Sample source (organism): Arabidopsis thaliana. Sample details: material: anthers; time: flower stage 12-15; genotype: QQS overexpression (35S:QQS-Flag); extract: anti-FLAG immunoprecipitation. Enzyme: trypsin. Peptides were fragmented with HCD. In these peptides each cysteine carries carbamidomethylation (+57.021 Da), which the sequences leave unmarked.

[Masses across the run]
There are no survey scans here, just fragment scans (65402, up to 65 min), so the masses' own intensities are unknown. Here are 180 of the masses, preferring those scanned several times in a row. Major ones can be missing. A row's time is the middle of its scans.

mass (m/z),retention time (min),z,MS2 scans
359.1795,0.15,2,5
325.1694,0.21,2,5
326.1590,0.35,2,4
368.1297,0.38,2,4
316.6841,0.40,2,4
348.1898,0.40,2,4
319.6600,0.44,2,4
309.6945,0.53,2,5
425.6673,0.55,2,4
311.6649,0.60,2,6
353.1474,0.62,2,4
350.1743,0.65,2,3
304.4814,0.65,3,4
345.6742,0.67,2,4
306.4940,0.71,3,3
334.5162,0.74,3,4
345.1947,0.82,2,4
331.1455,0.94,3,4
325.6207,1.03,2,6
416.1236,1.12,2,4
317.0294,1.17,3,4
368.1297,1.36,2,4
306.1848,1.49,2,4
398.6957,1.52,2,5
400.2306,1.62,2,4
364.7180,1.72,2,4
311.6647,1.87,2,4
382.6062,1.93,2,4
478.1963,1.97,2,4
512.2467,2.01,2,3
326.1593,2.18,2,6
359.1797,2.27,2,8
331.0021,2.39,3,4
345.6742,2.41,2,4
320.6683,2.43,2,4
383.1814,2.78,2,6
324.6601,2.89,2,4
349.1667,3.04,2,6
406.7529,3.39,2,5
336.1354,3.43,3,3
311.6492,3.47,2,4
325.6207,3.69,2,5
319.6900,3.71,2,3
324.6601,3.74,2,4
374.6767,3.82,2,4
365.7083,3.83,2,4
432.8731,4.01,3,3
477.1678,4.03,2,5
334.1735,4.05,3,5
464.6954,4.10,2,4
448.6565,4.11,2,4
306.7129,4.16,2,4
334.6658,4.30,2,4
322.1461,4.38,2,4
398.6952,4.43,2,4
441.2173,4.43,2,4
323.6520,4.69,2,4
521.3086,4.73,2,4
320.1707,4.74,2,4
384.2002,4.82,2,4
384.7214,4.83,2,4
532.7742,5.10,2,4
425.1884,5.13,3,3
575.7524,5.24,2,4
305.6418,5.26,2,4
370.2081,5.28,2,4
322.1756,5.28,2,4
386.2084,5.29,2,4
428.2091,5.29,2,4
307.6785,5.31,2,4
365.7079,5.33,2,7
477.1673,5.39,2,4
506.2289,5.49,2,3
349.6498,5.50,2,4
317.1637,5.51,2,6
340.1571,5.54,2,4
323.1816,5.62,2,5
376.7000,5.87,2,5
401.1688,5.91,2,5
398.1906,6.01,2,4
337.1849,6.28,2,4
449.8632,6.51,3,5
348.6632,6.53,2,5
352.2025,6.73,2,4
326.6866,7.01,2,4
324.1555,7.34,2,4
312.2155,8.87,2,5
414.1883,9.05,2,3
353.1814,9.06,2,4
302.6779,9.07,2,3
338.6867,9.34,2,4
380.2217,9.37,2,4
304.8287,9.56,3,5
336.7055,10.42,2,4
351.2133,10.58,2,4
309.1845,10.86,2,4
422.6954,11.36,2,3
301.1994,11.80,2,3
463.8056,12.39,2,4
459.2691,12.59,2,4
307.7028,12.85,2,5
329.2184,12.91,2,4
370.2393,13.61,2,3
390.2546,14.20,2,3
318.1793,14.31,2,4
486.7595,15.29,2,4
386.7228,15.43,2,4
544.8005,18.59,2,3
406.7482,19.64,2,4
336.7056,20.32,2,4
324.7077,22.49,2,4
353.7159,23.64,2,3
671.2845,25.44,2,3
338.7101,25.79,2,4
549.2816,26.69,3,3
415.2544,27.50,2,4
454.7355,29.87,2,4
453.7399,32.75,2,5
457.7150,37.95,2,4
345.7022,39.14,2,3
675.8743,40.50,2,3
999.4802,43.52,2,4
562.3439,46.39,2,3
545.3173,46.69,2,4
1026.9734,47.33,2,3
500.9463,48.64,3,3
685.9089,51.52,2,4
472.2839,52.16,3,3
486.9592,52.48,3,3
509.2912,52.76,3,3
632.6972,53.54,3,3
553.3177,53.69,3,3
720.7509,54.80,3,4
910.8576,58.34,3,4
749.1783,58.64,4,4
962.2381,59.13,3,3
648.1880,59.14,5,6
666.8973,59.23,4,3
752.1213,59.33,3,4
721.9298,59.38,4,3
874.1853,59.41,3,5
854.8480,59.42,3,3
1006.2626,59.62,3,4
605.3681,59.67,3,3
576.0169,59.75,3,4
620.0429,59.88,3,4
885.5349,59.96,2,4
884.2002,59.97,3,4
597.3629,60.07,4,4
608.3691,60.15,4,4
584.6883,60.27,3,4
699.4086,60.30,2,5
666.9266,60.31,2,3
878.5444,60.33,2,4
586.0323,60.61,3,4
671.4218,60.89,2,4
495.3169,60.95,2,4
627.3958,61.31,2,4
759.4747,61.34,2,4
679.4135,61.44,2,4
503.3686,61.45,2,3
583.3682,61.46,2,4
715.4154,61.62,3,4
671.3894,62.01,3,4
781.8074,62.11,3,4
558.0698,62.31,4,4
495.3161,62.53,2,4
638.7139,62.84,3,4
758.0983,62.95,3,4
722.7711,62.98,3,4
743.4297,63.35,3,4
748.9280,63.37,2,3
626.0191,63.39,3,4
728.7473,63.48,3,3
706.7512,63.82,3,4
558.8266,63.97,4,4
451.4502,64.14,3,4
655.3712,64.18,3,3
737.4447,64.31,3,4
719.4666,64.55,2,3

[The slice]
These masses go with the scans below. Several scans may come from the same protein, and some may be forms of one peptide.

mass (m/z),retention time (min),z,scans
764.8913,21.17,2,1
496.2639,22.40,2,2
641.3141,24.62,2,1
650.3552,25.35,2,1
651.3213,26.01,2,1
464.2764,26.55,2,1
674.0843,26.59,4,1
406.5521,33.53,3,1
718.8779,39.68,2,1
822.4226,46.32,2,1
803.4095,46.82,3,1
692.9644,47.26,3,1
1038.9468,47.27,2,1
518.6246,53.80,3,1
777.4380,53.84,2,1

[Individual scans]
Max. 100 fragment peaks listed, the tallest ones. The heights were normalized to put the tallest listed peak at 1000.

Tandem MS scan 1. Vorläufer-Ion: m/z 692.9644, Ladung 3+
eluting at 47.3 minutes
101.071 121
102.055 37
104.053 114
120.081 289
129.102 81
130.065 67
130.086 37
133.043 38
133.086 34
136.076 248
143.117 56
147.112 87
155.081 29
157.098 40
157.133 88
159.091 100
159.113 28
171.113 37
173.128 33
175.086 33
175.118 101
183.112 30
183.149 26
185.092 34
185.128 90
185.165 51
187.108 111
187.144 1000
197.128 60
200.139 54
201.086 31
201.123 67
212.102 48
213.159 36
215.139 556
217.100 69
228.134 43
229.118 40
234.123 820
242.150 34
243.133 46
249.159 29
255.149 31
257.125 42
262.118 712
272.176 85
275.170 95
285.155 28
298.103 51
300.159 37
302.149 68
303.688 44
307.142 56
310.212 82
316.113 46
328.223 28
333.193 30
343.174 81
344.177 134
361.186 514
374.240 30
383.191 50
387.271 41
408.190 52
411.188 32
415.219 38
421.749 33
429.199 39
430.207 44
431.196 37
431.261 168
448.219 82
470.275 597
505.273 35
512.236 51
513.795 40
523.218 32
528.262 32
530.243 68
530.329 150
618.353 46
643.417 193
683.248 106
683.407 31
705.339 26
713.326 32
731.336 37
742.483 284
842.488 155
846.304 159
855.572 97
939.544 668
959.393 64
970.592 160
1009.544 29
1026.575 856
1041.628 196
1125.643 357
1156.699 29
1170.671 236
Proposed peptide: WLSENTMQQLYCDTCK
Certainty: 0.90
Not ruled out: nothing close
From: Methionine--tRNA ligase, cytoplasmic (At4g13780, Q9SVN5)
Annotated peaks:
101.071: imm(Q)
102.055: imm(E)
104.053: imm(M)
129.102: y1-H2O
130.086: y1-NH3
133.043: imm(C(cam))
136.076: imm(Y)
147.112: y1
159.091: imm(W)
272.176: a2
307.142: y2
408.190: y3
523.218: y4
683.248: y5
713.326: b6-H2O
731.336: b6
846.304: y6
959.393: y7

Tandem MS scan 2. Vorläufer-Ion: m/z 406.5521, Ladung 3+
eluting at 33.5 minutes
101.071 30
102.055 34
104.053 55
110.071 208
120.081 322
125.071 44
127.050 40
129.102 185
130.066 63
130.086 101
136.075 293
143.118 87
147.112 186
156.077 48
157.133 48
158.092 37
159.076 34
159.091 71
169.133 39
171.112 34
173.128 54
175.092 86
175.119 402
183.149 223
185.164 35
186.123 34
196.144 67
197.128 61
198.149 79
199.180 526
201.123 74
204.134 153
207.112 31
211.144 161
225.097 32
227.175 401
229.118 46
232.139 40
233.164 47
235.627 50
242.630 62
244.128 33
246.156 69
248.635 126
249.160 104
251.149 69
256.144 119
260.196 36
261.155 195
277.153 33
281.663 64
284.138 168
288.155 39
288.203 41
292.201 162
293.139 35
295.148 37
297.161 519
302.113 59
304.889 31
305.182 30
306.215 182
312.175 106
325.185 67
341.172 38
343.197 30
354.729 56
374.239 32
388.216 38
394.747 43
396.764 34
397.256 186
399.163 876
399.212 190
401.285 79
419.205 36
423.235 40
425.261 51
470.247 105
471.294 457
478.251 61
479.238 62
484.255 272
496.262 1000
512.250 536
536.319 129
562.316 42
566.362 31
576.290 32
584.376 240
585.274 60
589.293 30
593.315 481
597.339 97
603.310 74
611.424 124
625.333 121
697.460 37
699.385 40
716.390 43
Proposed peptide: PWDILPPSHR
Certainty: 0.99
Not ruled out: nothing close
From: Methionine--tRNA ligase, cytoplasmic (At4g13780, Q9SVN5)
Annotated peaks:
110.071: imm(H)
158.092: y1-NH3
159.091: imm(W)
175.119: y1
183.149: internal LP-CO
199.180: internal IL-CO
201.123: internal DI-CO
211.144: internal LP
225.097: internal SH
227.175: internal IL
229.118: internal DI
248.635: y4^2
256.144: a2
284.138: b2
288.155: y5-H2O^2
295.148: y2-NH3
297.161: y5^2
302.113: internal WD
312.175: y2
399.163: b3
399.212: y3
419.205: internal PPSH
478.251: y4-H2O
479.238: y4-NH3
484.255: a4
496.262: y4
512.250: b4
576.290: y5-NH3
593.315: y5
597.339: a5
625.333: b5

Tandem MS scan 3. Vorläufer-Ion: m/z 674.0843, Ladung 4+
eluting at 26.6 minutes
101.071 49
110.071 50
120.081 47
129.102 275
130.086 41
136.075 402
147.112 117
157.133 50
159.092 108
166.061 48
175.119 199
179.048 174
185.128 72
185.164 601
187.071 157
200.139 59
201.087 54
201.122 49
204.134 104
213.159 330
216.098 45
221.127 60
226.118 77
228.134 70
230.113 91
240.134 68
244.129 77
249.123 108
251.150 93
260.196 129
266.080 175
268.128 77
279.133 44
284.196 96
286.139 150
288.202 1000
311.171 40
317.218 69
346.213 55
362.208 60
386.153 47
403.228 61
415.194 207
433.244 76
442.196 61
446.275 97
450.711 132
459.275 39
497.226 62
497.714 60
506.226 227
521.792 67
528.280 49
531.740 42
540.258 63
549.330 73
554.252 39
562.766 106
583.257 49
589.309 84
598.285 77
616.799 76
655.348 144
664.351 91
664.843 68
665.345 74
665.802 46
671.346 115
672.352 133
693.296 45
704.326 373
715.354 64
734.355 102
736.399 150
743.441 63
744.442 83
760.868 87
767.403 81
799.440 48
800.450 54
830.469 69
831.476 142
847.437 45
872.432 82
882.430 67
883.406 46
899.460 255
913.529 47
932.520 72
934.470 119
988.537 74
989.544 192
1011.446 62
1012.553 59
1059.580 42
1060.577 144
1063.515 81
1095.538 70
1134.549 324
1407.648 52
Proposed peptide: IAKPDNAGYGSVIPDAHDAESHSLTK
Certainty: 0.90
Not ruled out: nothing close
From: Methionine--tRNA ligase, cytoplasmic (At4g13780, Q9SVN5)
Annotated peaks:
110.071: imm(H)
129.102: y1-H2O
130.086: y1-NH3
136.075: imm(Y)
147.112: y1
157.133: a2
185.128: b2
311.171: b6-H2O^2
554.252: y10-NH3^2
562.766: y10^2
598.285: y11^2
704.326: y13^2
760.868: y14^2
767.403: b8
882.430: y17^2
1407.648: y13

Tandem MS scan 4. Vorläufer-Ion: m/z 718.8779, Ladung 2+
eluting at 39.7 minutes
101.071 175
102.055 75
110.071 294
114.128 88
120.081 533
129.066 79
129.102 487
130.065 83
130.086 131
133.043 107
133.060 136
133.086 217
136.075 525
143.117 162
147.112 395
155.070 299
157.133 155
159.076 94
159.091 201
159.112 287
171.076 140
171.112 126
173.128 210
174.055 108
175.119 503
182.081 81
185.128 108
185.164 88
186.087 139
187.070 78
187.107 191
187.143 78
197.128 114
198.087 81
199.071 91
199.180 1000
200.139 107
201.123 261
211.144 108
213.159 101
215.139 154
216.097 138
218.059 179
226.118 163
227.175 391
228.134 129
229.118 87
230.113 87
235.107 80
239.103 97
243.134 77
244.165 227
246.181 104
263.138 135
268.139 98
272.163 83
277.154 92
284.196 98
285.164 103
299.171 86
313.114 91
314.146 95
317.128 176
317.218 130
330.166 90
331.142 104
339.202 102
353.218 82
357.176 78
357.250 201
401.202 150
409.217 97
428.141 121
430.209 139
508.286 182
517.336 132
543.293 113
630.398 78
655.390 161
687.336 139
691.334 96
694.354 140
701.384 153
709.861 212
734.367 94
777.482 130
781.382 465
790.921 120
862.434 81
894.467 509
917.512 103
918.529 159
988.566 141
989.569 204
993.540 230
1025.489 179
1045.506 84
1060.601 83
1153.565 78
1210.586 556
Proposed peptide: IIGCVLSADVYAR
Certainty: 0.90
Not ruled out: nothing close
From: Methionine--tRNA ligase, cytoplasmic (At4g13780, Q9SVN5)
Annotated peaks:
133.043: imm(C(cam))
136.075: imm(Y)
175.119: y1
199.180: a2
227.175: b2
284.196: b3
317.128: internal GCV
331.142: internal IGC
409.217: y3
430.209: internal IGCV
508.286: y4
543.293: b5
694.354: y6
781.382: y7
894.467: y8
993.540: y9
1153.565: y10
1210.586: y11

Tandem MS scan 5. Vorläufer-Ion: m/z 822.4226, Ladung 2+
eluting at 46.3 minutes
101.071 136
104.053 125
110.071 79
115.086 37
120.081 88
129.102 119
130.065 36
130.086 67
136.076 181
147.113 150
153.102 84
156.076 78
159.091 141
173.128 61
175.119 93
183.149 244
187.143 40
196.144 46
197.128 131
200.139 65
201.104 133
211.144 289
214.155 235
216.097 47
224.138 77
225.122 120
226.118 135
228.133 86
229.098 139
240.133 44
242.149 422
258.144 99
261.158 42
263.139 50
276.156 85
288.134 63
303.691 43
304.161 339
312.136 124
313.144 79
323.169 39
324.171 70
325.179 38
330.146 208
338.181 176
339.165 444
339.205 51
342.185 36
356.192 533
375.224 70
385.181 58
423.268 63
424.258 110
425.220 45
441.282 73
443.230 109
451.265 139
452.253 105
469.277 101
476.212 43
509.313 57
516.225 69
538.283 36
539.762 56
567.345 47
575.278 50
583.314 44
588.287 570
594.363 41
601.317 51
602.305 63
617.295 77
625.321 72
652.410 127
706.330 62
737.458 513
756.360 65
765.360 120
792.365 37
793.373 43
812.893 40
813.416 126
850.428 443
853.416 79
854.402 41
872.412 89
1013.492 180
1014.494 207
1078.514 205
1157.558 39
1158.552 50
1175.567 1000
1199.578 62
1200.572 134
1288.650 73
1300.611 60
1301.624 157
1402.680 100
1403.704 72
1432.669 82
Proposed peptide: QLNLPPQFSLSDER
Certainty: 0.99
Not ruled out: nothing close
From: Methionine--tRNA ligase, cytoplasmic (At4g13780, Q9SVN5)
Annotated peaks:
101.071: a1
120.081: imm(F)
175.119: y1
200.139: internal LN-CO
214.155: a2
224.138: b2-H2O
225.122: b2-NH3
226.118: internal PQ
228.133: internal LN
242.149: b2
304.161: y2
323.169: internal PPQ
338.181: b3-H2O
339.165: b3-NH3
356.192: b3
441.282: a4
451.265: b4-H2O
452.253: b4-NH3
469.277: b4
539.762: y9^2
588.287: y10^2
706.330: y6
813.416: precursor-H2O^2
1078.514: y9
1157.558: y10-H2O
1158.552: y10-H2O iso1
1175.567: y10
1288.650: y11
1402.680: y12
Apparently also in the isolation window: LPMTWYPQSYVEK, 2+, precursor 821.40. Ions: y1 147.113, b2 211.144, y2 276.156, b3 342.185, y3 375.224, b4 443.230, y4 538.283, y5 625.321, y7 850.428, y8 1013.492, y9 1199.578, y10 1300.611

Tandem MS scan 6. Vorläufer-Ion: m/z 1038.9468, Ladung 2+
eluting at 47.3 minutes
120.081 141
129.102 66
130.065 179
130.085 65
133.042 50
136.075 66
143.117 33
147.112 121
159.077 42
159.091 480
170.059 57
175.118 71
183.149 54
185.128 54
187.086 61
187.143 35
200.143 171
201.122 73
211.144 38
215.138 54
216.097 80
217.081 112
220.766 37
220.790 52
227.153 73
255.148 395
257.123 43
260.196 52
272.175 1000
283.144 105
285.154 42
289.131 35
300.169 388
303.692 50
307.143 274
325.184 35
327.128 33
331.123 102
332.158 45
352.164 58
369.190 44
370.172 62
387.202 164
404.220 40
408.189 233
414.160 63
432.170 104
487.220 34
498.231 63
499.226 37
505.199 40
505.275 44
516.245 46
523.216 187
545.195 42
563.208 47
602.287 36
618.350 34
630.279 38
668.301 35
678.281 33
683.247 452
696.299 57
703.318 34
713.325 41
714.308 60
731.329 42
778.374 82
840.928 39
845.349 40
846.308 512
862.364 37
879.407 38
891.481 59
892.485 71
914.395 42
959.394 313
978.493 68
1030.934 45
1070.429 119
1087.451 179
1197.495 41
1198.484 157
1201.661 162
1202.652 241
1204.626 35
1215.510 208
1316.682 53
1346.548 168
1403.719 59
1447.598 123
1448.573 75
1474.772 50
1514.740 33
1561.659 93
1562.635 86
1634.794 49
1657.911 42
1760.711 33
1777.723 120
The same neutral mass as scan 1, at another charge and at about the same time. Shared peaks include that scan's b6, y1, y2, y3, y4, y5, y6 and y7.
Proposed peptide: WLSENTMQQLYCDTCK
Certainty: 0.99
Not ruled out: nothing close
From: Methionine--tRNA ligase, cytoplasmic (At4g13780, Q9SVN5)
Annotated peaks:
129.102: y1-H2O
130.085: y1-NH3
133.042: imm(C(cam))
136.075: imm(Y)
147.112: y1
159.091: imm(W)
201.122: internal LS
216.097: internal NT
217.081: internal SE
257.123: internal QQ
272.175: a2
289.131: y2-H2O
300.169: b2
307.143: y2
331.123: internal SEN
369.190: b3-H2O
387.202: b3
408.189: y3
432.170: internal SENT
498.231: b4-H2O
516.245: b4
523.216: y4
683.247: y5
713.325: b6-H2O
714.308: b6-NH3
731.329: b6
845.349: b7-NH3
846.308: y6
959.394: y7
1070.429: y8-NH3
1087.451: y8
1197.495: y9-H2O
1198.484: y9-NH3
1215.510: y9
1346.548: y10
1447.598: y11
1777.723: y14

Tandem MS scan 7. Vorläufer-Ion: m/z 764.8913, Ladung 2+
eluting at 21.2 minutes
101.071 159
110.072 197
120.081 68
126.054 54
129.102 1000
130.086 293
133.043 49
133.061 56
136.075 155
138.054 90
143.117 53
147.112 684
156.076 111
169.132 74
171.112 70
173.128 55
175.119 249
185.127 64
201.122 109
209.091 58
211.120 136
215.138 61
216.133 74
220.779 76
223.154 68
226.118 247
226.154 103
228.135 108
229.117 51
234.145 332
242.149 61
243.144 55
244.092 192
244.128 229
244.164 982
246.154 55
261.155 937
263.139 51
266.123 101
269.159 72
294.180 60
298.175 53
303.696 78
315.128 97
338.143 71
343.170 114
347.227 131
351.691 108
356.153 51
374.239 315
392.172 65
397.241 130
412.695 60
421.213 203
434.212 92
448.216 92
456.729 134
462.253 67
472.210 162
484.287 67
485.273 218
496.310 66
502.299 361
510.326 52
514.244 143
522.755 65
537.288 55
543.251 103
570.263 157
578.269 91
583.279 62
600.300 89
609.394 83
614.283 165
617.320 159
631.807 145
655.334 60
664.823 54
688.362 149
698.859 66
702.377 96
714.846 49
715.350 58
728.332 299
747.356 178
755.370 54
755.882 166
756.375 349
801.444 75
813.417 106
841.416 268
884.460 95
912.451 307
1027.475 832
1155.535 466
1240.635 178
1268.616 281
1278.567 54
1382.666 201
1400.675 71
Proposed peptide: ARDEAANLADQLNK
Certainty: 0.99
Not ruled out: nothing close
From: Methionine--tRNA ligase, cytoplasmic (At4g13780, Q9SVN5)
Annotated peaks:
101.071: imm(Q)
129.102: y1-H2O
130.086: y1-NH3
147.112: y1
185.127: internal LA
211.120: b2-NH3
228.135: internal NL
242.149: internal QL
243.144: y2-H2O
244.092: internal DQ
244.128: y2-NH3
261.155: y2
315.128: internal ADQ
343.170: b3
356.153: b7-NH3^2
374.239: y3
412.695: b8-NH3^2
421.213: b8^2
448.216: b9-NH3^2
456.729: b9^2
472.210: b4
484.287: y4-H2O
485.273: y4-NH3
502.299: y4
514.244: b10^2
543.251: b5
578.269: b11^2
600.300: y5-NH3
614.283: b6
617.320: y5
688.362: y6
728.332: b7
755.882: precursor-H2O^2
756.375: precursor-NH3^2
801.444: y7
813.417: a8
841.416: b8
884.460: a9
912.451: b9
1027.475: b10
1155.535: b11
1268.616: b12
1382.666: b13

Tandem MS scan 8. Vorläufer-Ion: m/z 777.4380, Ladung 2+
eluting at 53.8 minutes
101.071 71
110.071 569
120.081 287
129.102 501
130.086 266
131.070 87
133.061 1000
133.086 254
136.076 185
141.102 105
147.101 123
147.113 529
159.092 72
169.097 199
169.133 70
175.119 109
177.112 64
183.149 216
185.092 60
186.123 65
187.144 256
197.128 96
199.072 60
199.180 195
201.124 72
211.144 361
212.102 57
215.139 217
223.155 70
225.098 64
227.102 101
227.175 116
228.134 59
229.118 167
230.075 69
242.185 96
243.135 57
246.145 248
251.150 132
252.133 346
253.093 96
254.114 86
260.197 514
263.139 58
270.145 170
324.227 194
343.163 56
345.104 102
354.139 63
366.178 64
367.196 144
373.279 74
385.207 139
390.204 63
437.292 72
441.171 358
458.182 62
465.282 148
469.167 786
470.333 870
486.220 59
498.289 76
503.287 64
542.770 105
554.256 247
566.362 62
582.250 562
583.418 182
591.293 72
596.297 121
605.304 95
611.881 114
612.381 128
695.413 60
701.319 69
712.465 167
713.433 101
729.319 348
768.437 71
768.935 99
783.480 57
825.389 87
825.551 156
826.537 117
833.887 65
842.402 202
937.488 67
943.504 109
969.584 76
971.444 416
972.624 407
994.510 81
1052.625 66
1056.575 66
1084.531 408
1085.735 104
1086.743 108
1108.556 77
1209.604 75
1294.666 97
Proposed peptide: DTDHLFIELPLLK
Certainty: 0.90
Not ruled out: nothing close
From: Methionine--tRNA ligase, cytoplasmic (At4g13780, Q9SVN5)
Annotated peaks:
110.071: imm(H)
120.081: imm(F)
129.102: y1-H2O
130.086: y1-NH3
147.113: y1
183.149: internal LP-CO
199.072: b2-H2O
199.180: internal LL-CO
211.144: internal LP
215.139: internal IE-CO
223.155: internal HL-CO
225.098: internal DH-CO
227.175: internal LL
242.185: y2-H2O
243.135: internal IE
251.150: internal HL
253.093: internal DH
260.197: y2
324.227: internal LPL
354.139: internal TDH
366.178: internal DHL
373.279: y3
390.204: internal FIE
441.171: a4
469.167: b4
470.333: y4
503.287: internal LFIE
542.770: b9^2
554.256: a5
582.250: b5
583.418: y5
591.293: b10^2
611.881: y10^2
612.381: y10^2 iso1
712.465: y6
729.319: b6
825.551: y7
842.402: b7
971.444: b8
1084.531: b9
1294.666: b11

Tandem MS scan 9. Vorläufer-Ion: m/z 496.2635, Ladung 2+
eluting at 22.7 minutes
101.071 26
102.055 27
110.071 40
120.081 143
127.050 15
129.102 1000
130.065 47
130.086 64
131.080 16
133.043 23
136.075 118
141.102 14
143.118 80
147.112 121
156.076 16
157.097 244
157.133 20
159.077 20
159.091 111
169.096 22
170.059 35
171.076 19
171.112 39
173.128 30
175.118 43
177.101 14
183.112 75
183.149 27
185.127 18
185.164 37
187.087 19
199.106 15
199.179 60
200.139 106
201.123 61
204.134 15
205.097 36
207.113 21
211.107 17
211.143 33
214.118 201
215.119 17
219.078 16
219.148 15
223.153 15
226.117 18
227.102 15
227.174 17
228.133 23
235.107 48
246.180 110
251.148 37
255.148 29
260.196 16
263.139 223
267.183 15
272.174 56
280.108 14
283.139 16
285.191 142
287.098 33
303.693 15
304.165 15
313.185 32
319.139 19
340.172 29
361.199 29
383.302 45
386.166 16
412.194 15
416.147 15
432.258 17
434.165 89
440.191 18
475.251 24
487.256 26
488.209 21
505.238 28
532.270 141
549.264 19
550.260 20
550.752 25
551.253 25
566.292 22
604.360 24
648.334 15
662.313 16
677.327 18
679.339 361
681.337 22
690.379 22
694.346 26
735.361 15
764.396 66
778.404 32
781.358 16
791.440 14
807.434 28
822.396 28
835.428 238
Proposed peptide: GVGVFGNDVK
Certainty: 0.99
Not ruled out: nothing close
From: Methionine--tRNA ligase, cytoplasmic (At4g13780, Q9SVN5)
Annotated peaks:
120.081: imm(F)
129.102: a2
130.086: y1-NH3
147.112: y1
157.097: b2
177.101: internal FG-CO
205.097: internal FG
214.118: b3
246.180: y2
285.191: a4
287.098: internal GND
304.165: internal GVF
313.185: b4
319.139: internal FGN
340.172: y6^2
386.166: internal GNDV
434.165: internal FGND
475.251: y4
487.256: precursor-H2O^2
532.270: y5
662.313: y6-NH3
679.339: y6
778.404: y7
835.428: y8

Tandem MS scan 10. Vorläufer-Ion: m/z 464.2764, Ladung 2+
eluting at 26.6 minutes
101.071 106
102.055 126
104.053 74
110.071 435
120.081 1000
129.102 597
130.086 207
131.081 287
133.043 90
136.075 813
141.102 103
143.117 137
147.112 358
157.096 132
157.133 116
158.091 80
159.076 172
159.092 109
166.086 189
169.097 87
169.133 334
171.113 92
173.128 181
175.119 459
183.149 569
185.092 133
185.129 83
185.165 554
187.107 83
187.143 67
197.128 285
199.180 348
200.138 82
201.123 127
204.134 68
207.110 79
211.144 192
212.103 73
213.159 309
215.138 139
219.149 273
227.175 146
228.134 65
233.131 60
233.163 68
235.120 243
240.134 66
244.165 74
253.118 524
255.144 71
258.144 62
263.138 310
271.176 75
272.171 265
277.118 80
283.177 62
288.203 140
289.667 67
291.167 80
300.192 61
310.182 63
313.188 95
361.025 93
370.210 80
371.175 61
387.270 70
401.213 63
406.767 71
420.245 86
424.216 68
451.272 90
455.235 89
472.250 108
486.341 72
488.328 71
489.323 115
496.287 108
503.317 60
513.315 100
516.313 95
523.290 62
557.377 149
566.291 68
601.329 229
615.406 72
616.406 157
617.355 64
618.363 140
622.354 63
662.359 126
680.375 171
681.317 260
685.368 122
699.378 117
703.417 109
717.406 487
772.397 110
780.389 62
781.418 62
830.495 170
Proposed peptide: PLCAVVIR
Certainty: 0.98
Not ruled out: nothing close
From: Methionine--tRNA ligase, cytoplasmic (At4g13780, Q9SVN5)
Annotated peaks:
133.043: imm(C(cam))
158.091: y1-NH3
175.119: y1
183.149: a2
211.144: b2
271.176: y2-NH3
288.203: y2
371.175: b3
387.270: y3
486.341: y4
557.377: y5
717.406: y6
830.495: y7

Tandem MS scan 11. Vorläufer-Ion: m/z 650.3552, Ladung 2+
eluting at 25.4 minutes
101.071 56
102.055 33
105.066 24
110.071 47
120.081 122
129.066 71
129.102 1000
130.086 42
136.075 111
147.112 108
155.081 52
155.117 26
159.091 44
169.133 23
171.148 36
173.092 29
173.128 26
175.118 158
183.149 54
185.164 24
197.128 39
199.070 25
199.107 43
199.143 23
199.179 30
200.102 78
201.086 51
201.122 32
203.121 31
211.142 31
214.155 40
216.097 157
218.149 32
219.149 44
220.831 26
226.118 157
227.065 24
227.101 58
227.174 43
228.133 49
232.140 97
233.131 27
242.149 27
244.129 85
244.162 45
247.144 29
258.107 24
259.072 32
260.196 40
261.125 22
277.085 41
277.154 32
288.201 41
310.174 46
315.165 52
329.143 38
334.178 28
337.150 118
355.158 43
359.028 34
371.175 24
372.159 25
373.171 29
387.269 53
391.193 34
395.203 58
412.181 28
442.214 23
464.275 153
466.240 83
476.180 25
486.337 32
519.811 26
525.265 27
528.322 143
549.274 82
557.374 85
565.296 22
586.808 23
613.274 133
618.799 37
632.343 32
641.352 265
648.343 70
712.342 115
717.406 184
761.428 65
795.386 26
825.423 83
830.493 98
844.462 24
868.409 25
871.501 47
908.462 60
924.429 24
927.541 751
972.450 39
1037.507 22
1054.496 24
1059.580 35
Relative to scan 10, the neutral mass is about 372.16 Da heavier. Shared peaks include scan 10's y1, y2, y3, y4, y5, y6 and y7.
Proposed peptide: EDKPLCAVVIR
Certainty: 0.99
Not ruled out: nothing close
From: Methionine--tRNA ligase, cytoplasmic (At4g13780, Q9SVN5)
Annotated peaks:
102.055: a1
175.118: y1
227.065: b2-H2O
288.201: y2
355.158: b3-H2O
371.175: internal PLC
373.171: b3
387.269: y3
442.214: internal PLCA
464.275: y8^2
486.337: y4
519.811: y9-NH3^2
528.322: y9^2
557.374: y5
565.296: b5-H2O
641.352: precursor-H2O^2
717.406: y6
830.493: y7
927.541: y8
Apparently also in the isolation window: AGAEM[Oxidation]LVM[Oxidation]AYGR, 2+, precursor 650.81. Ions: b2 129.066, b3 200.102, y2 232.140, b4 329.143, y3 395.203, y4 466.240, b5 476.180, y5 613.274, y6 712.342, y7 825.423

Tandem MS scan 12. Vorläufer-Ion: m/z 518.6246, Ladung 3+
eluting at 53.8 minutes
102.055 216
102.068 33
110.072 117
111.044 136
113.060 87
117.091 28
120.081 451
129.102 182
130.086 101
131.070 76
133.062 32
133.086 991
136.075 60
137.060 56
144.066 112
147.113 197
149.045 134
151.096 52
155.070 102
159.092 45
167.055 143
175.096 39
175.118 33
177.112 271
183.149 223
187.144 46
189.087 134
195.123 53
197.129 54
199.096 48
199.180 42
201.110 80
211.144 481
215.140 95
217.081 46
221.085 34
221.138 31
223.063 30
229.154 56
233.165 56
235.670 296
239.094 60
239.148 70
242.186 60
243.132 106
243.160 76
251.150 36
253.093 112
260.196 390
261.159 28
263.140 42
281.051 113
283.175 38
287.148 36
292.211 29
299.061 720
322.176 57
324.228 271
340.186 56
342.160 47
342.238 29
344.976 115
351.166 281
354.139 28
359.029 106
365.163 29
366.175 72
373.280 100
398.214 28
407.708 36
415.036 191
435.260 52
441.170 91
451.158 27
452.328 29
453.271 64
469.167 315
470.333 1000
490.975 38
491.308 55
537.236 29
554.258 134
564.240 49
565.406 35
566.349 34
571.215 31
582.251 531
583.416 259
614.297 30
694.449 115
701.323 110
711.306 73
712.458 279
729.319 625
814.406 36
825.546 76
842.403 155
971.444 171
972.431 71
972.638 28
Same neutral mass as scan 8, in a different charge state and at about the same time. The peaks in common include scan 8's b8, y1, y2, y3, y4, y5, y6 and y7.
Proposed peptide: DTDHLFIELPLLK
Certainty: 0.99
Not ruled out: nothing close
From: Methionine--tRNA ligase, cytoplasmic (At4g13780, Q9SVN5)
Annotated peaks:
102.055: imm(E)
110.072: imm(H)
120.081: imm(F)
129.102: y1-H2O
130.086: y1-NH3
147.113: y1
183.149: internal LP-CO
187.144: y3^2
189.087: a2
211.144: internal LP
215.140: internal IE-CO
217.081: b2
233.165: internal LF-CO
235.670: y4^2
242.186: y2-H2O
243.132: internal IE
251.150: internal HL
253.093: internal DH
260.196: y2
261.159: internal LF
292.211: y5^2
322.176: internal ELP-H2O
324.228: internal LPL
340.186: internal ELP
354.139: internal TDH
365.163: b6^2
366.175: internal DHL
373.280: y3
441.170: a4
451.158: b4-H2O
453.271: internal IELP
469.167: b4
470.333: y4
554.258: a5
564.240: b5-H2O
582.251: b5
583.416: y5
694.449: y6-H2O
701.323: a6
711.306: b6-H2O
712.458: y6
729.319: b6
814.406: a7
825.546: y7
842.403: b7
971.444: b8

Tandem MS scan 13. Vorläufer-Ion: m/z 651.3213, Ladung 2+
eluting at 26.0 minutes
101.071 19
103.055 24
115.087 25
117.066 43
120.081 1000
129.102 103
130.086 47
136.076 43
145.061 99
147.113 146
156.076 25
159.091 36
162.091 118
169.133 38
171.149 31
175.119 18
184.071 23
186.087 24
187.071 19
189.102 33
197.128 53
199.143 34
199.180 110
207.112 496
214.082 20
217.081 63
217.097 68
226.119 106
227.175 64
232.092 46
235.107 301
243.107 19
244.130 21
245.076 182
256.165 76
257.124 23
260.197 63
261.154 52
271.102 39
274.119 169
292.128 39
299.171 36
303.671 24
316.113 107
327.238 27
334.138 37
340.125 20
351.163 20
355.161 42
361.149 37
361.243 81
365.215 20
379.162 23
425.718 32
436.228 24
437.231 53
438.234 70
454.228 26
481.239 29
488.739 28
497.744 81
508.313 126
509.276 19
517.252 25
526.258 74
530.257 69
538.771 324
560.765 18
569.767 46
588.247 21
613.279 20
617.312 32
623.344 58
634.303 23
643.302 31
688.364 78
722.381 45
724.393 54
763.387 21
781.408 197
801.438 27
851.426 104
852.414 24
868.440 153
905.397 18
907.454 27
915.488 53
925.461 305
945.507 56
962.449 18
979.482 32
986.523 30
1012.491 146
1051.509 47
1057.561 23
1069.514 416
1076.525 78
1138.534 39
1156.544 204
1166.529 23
Against scan 7, this peptide measures about 227.14 Da lighter. Recurring here: that scan's y1, y2, y6 and y7. Shifted by that mass: scan 7's b4 to 245.076 (b2 here), b5 to 316.113 (b3 here).
Proposed peptide: DEAANLADQLNK
Certainty: 0.90
Not ruled out: nothing close
From: Methionine--tRNA ligase, cytoplasmic (At4g13780, Q9SVN5)
Annotated peaks:
101.071: imm(Q)
129.102: y1-H2O
130.086: y1-NH3
147.113: y1
217.081: a2
244.130: y2-NH3
245.076: b2
261.154: y2
316.113: b3
688.364: y6
801.438: y7
915.488: y8
986.523: y9
1057.561: y10

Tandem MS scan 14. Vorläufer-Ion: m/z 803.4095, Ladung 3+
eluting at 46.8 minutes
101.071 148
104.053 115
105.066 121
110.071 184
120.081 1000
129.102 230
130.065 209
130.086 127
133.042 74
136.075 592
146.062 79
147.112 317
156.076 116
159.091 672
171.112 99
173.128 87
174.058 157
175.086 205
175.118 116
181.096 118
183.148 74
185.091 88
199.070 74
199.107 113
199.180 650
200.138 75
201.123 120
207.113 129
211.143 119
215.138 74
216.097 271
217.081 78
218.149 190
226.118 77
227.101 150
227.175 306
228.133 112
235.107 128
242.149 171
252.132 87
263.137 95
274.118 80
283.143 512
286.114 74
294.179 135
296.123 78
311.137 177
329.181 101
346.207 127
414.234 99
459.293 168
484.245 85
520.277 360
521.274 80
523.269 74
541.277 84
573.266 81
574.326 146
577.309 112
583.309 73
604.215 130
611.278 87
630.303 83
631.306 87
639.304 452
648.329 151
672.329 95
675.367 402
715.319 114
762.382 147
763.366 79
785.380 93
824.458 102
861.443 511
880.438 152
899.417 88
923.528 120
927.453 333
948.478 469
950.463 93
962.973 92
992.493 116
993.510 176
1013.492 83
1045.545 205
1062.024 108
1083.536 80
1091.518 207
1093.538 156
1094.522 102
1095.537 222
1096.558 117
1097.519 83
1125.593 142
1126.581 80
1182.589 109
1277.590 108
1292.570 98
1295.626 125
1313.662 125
Proposed peptide: LLTNRPEVSDTSFSWTDLQAK
Certainty: 0.99
Not ruled out: nothing close
From: Methionine--tRNA ligase, cytoplasmic (At4g13780, Q9SVN5)
Annotated peaks:
101.071: imm(Q)
120.081: imm(F)
129.102: y1-H2O
130.086: y1-NH3
147.112: y1
159.091: imm(W)
199.180: a2
200.138: y2-H2O
201.123: y2-NH3
218.149: y2
227.175: b2
329.181: y3-NH3
346.207: y3
459.293: y4
574.326: y5
648.329: b12-H2O^2
675.367: y6
824.458: b7
861.443: y7
923.528: b8
948.478: y8
1091.518: y19^2
1095.537: y9
1125.593: b10
1182.589: y10
1313.662: b12

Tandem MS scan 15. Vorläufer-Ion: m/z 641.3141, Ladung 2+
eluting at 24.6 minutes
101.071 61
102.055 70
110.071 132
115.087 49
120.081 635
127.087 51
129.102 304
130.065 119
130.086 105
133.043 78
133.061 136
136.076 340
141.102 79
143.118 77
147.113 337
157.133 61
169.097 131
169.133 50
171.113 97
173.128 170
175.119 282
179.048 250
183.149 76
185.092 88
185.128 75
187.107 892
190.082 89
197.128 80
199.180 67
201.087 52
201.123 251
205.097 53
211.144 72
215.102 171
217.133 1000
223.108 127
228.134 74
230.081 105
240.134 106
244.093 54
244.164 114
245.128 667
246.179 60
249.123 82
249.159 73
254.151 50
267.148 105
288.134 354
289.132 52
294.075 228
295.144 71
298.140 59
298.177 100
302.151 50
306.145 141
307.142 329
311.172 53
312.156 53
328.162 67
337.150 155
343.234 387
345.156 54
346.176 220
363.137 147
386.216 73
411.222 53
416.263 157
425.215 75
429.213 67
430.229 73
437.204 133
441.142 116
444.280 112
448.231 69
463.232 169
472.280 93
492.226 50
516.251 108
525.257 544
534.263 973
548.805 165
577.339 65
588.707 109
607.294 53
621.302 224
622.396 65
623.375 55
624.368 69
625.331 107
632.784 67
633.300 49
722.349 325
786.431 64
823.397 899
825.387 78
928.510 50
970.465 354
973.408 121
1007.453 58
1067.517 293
Proposed peptide: DVPFTTSAGVCK
Certainty: 0.99
Not ruled out: nothing close
From: Methionine--tRNA ligase, cytoplasmic (At4g13780, Q9SVN5)
Annotated peaks:
120.081: imm(F)
129.102: y1-H2O
130.086: y1-NH3
133.043: imm(C(cam))
147.113: y1
187.107: a2
215.102: b2
228.134: internal AGV
289.132: y2-H2O
302.151: y6-H2O^2
307.142: y2
312.156: b3
328.162: internal PFT-H2O
346.176: internal PFT
437.204: internal FTTS
463.232: y4
525.257: y10-H2O^2
621.302: y6
722.349: y7
823.397: y8
970.465: y9
1067.517: y10

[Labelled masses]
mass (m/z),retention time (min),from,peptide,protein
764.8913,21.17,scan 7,ARDEAANLADQLNK,At4g13780
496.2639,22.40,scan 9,GVGVFGNDVK,At4g13780
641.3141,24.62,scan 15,DVPFTTSAGVCK,At4g13780
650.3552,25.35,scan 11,EDKPLCAVVIR,At4g13780
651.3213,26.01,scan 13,DEAANLADQLNK,At4g13780
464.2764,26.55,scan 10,PLCAVVIR,At4g13780
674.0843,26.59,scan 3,IAKPDNAGYGSVIPDAHDAESHSLTK,At4g13780
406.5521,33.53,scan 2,PWDILPPSHR,At4g13780
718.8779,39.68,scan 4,IIGCVLSADVYAR,At4g13780
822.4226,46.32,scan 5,QLNLPPQFSLSDER,At4g13780
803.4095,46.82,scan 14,LLTNRPEVSDTSFSWTDLQAK,At4g13780
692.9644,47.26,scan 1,WLSENTMQQLYCDTCK,At4g13780
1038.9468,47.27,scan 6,WLSENTMQQLYCDTCK,At4g13780
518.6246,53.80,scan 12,DTDHLFIELPLLK,At4g13780
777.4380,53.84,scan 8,DTDHLFIELPLLK,At4g13780

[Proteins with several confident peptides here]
- Scans 1, 2, 3, 4, 5, 6, 7, 8, 9, 10, 11, 12, 13, 14 and 15: 13 peptides of Methionine--tRNA ligase, cytoplasmic (At4g13780, Q9SVN5). These scans cover residues 37-49, 131-146, 201-213, 354-363, 376-396, 416-441, 492-502, 529-542, 551-560, 592-605 and 776-787 of its 797 residues.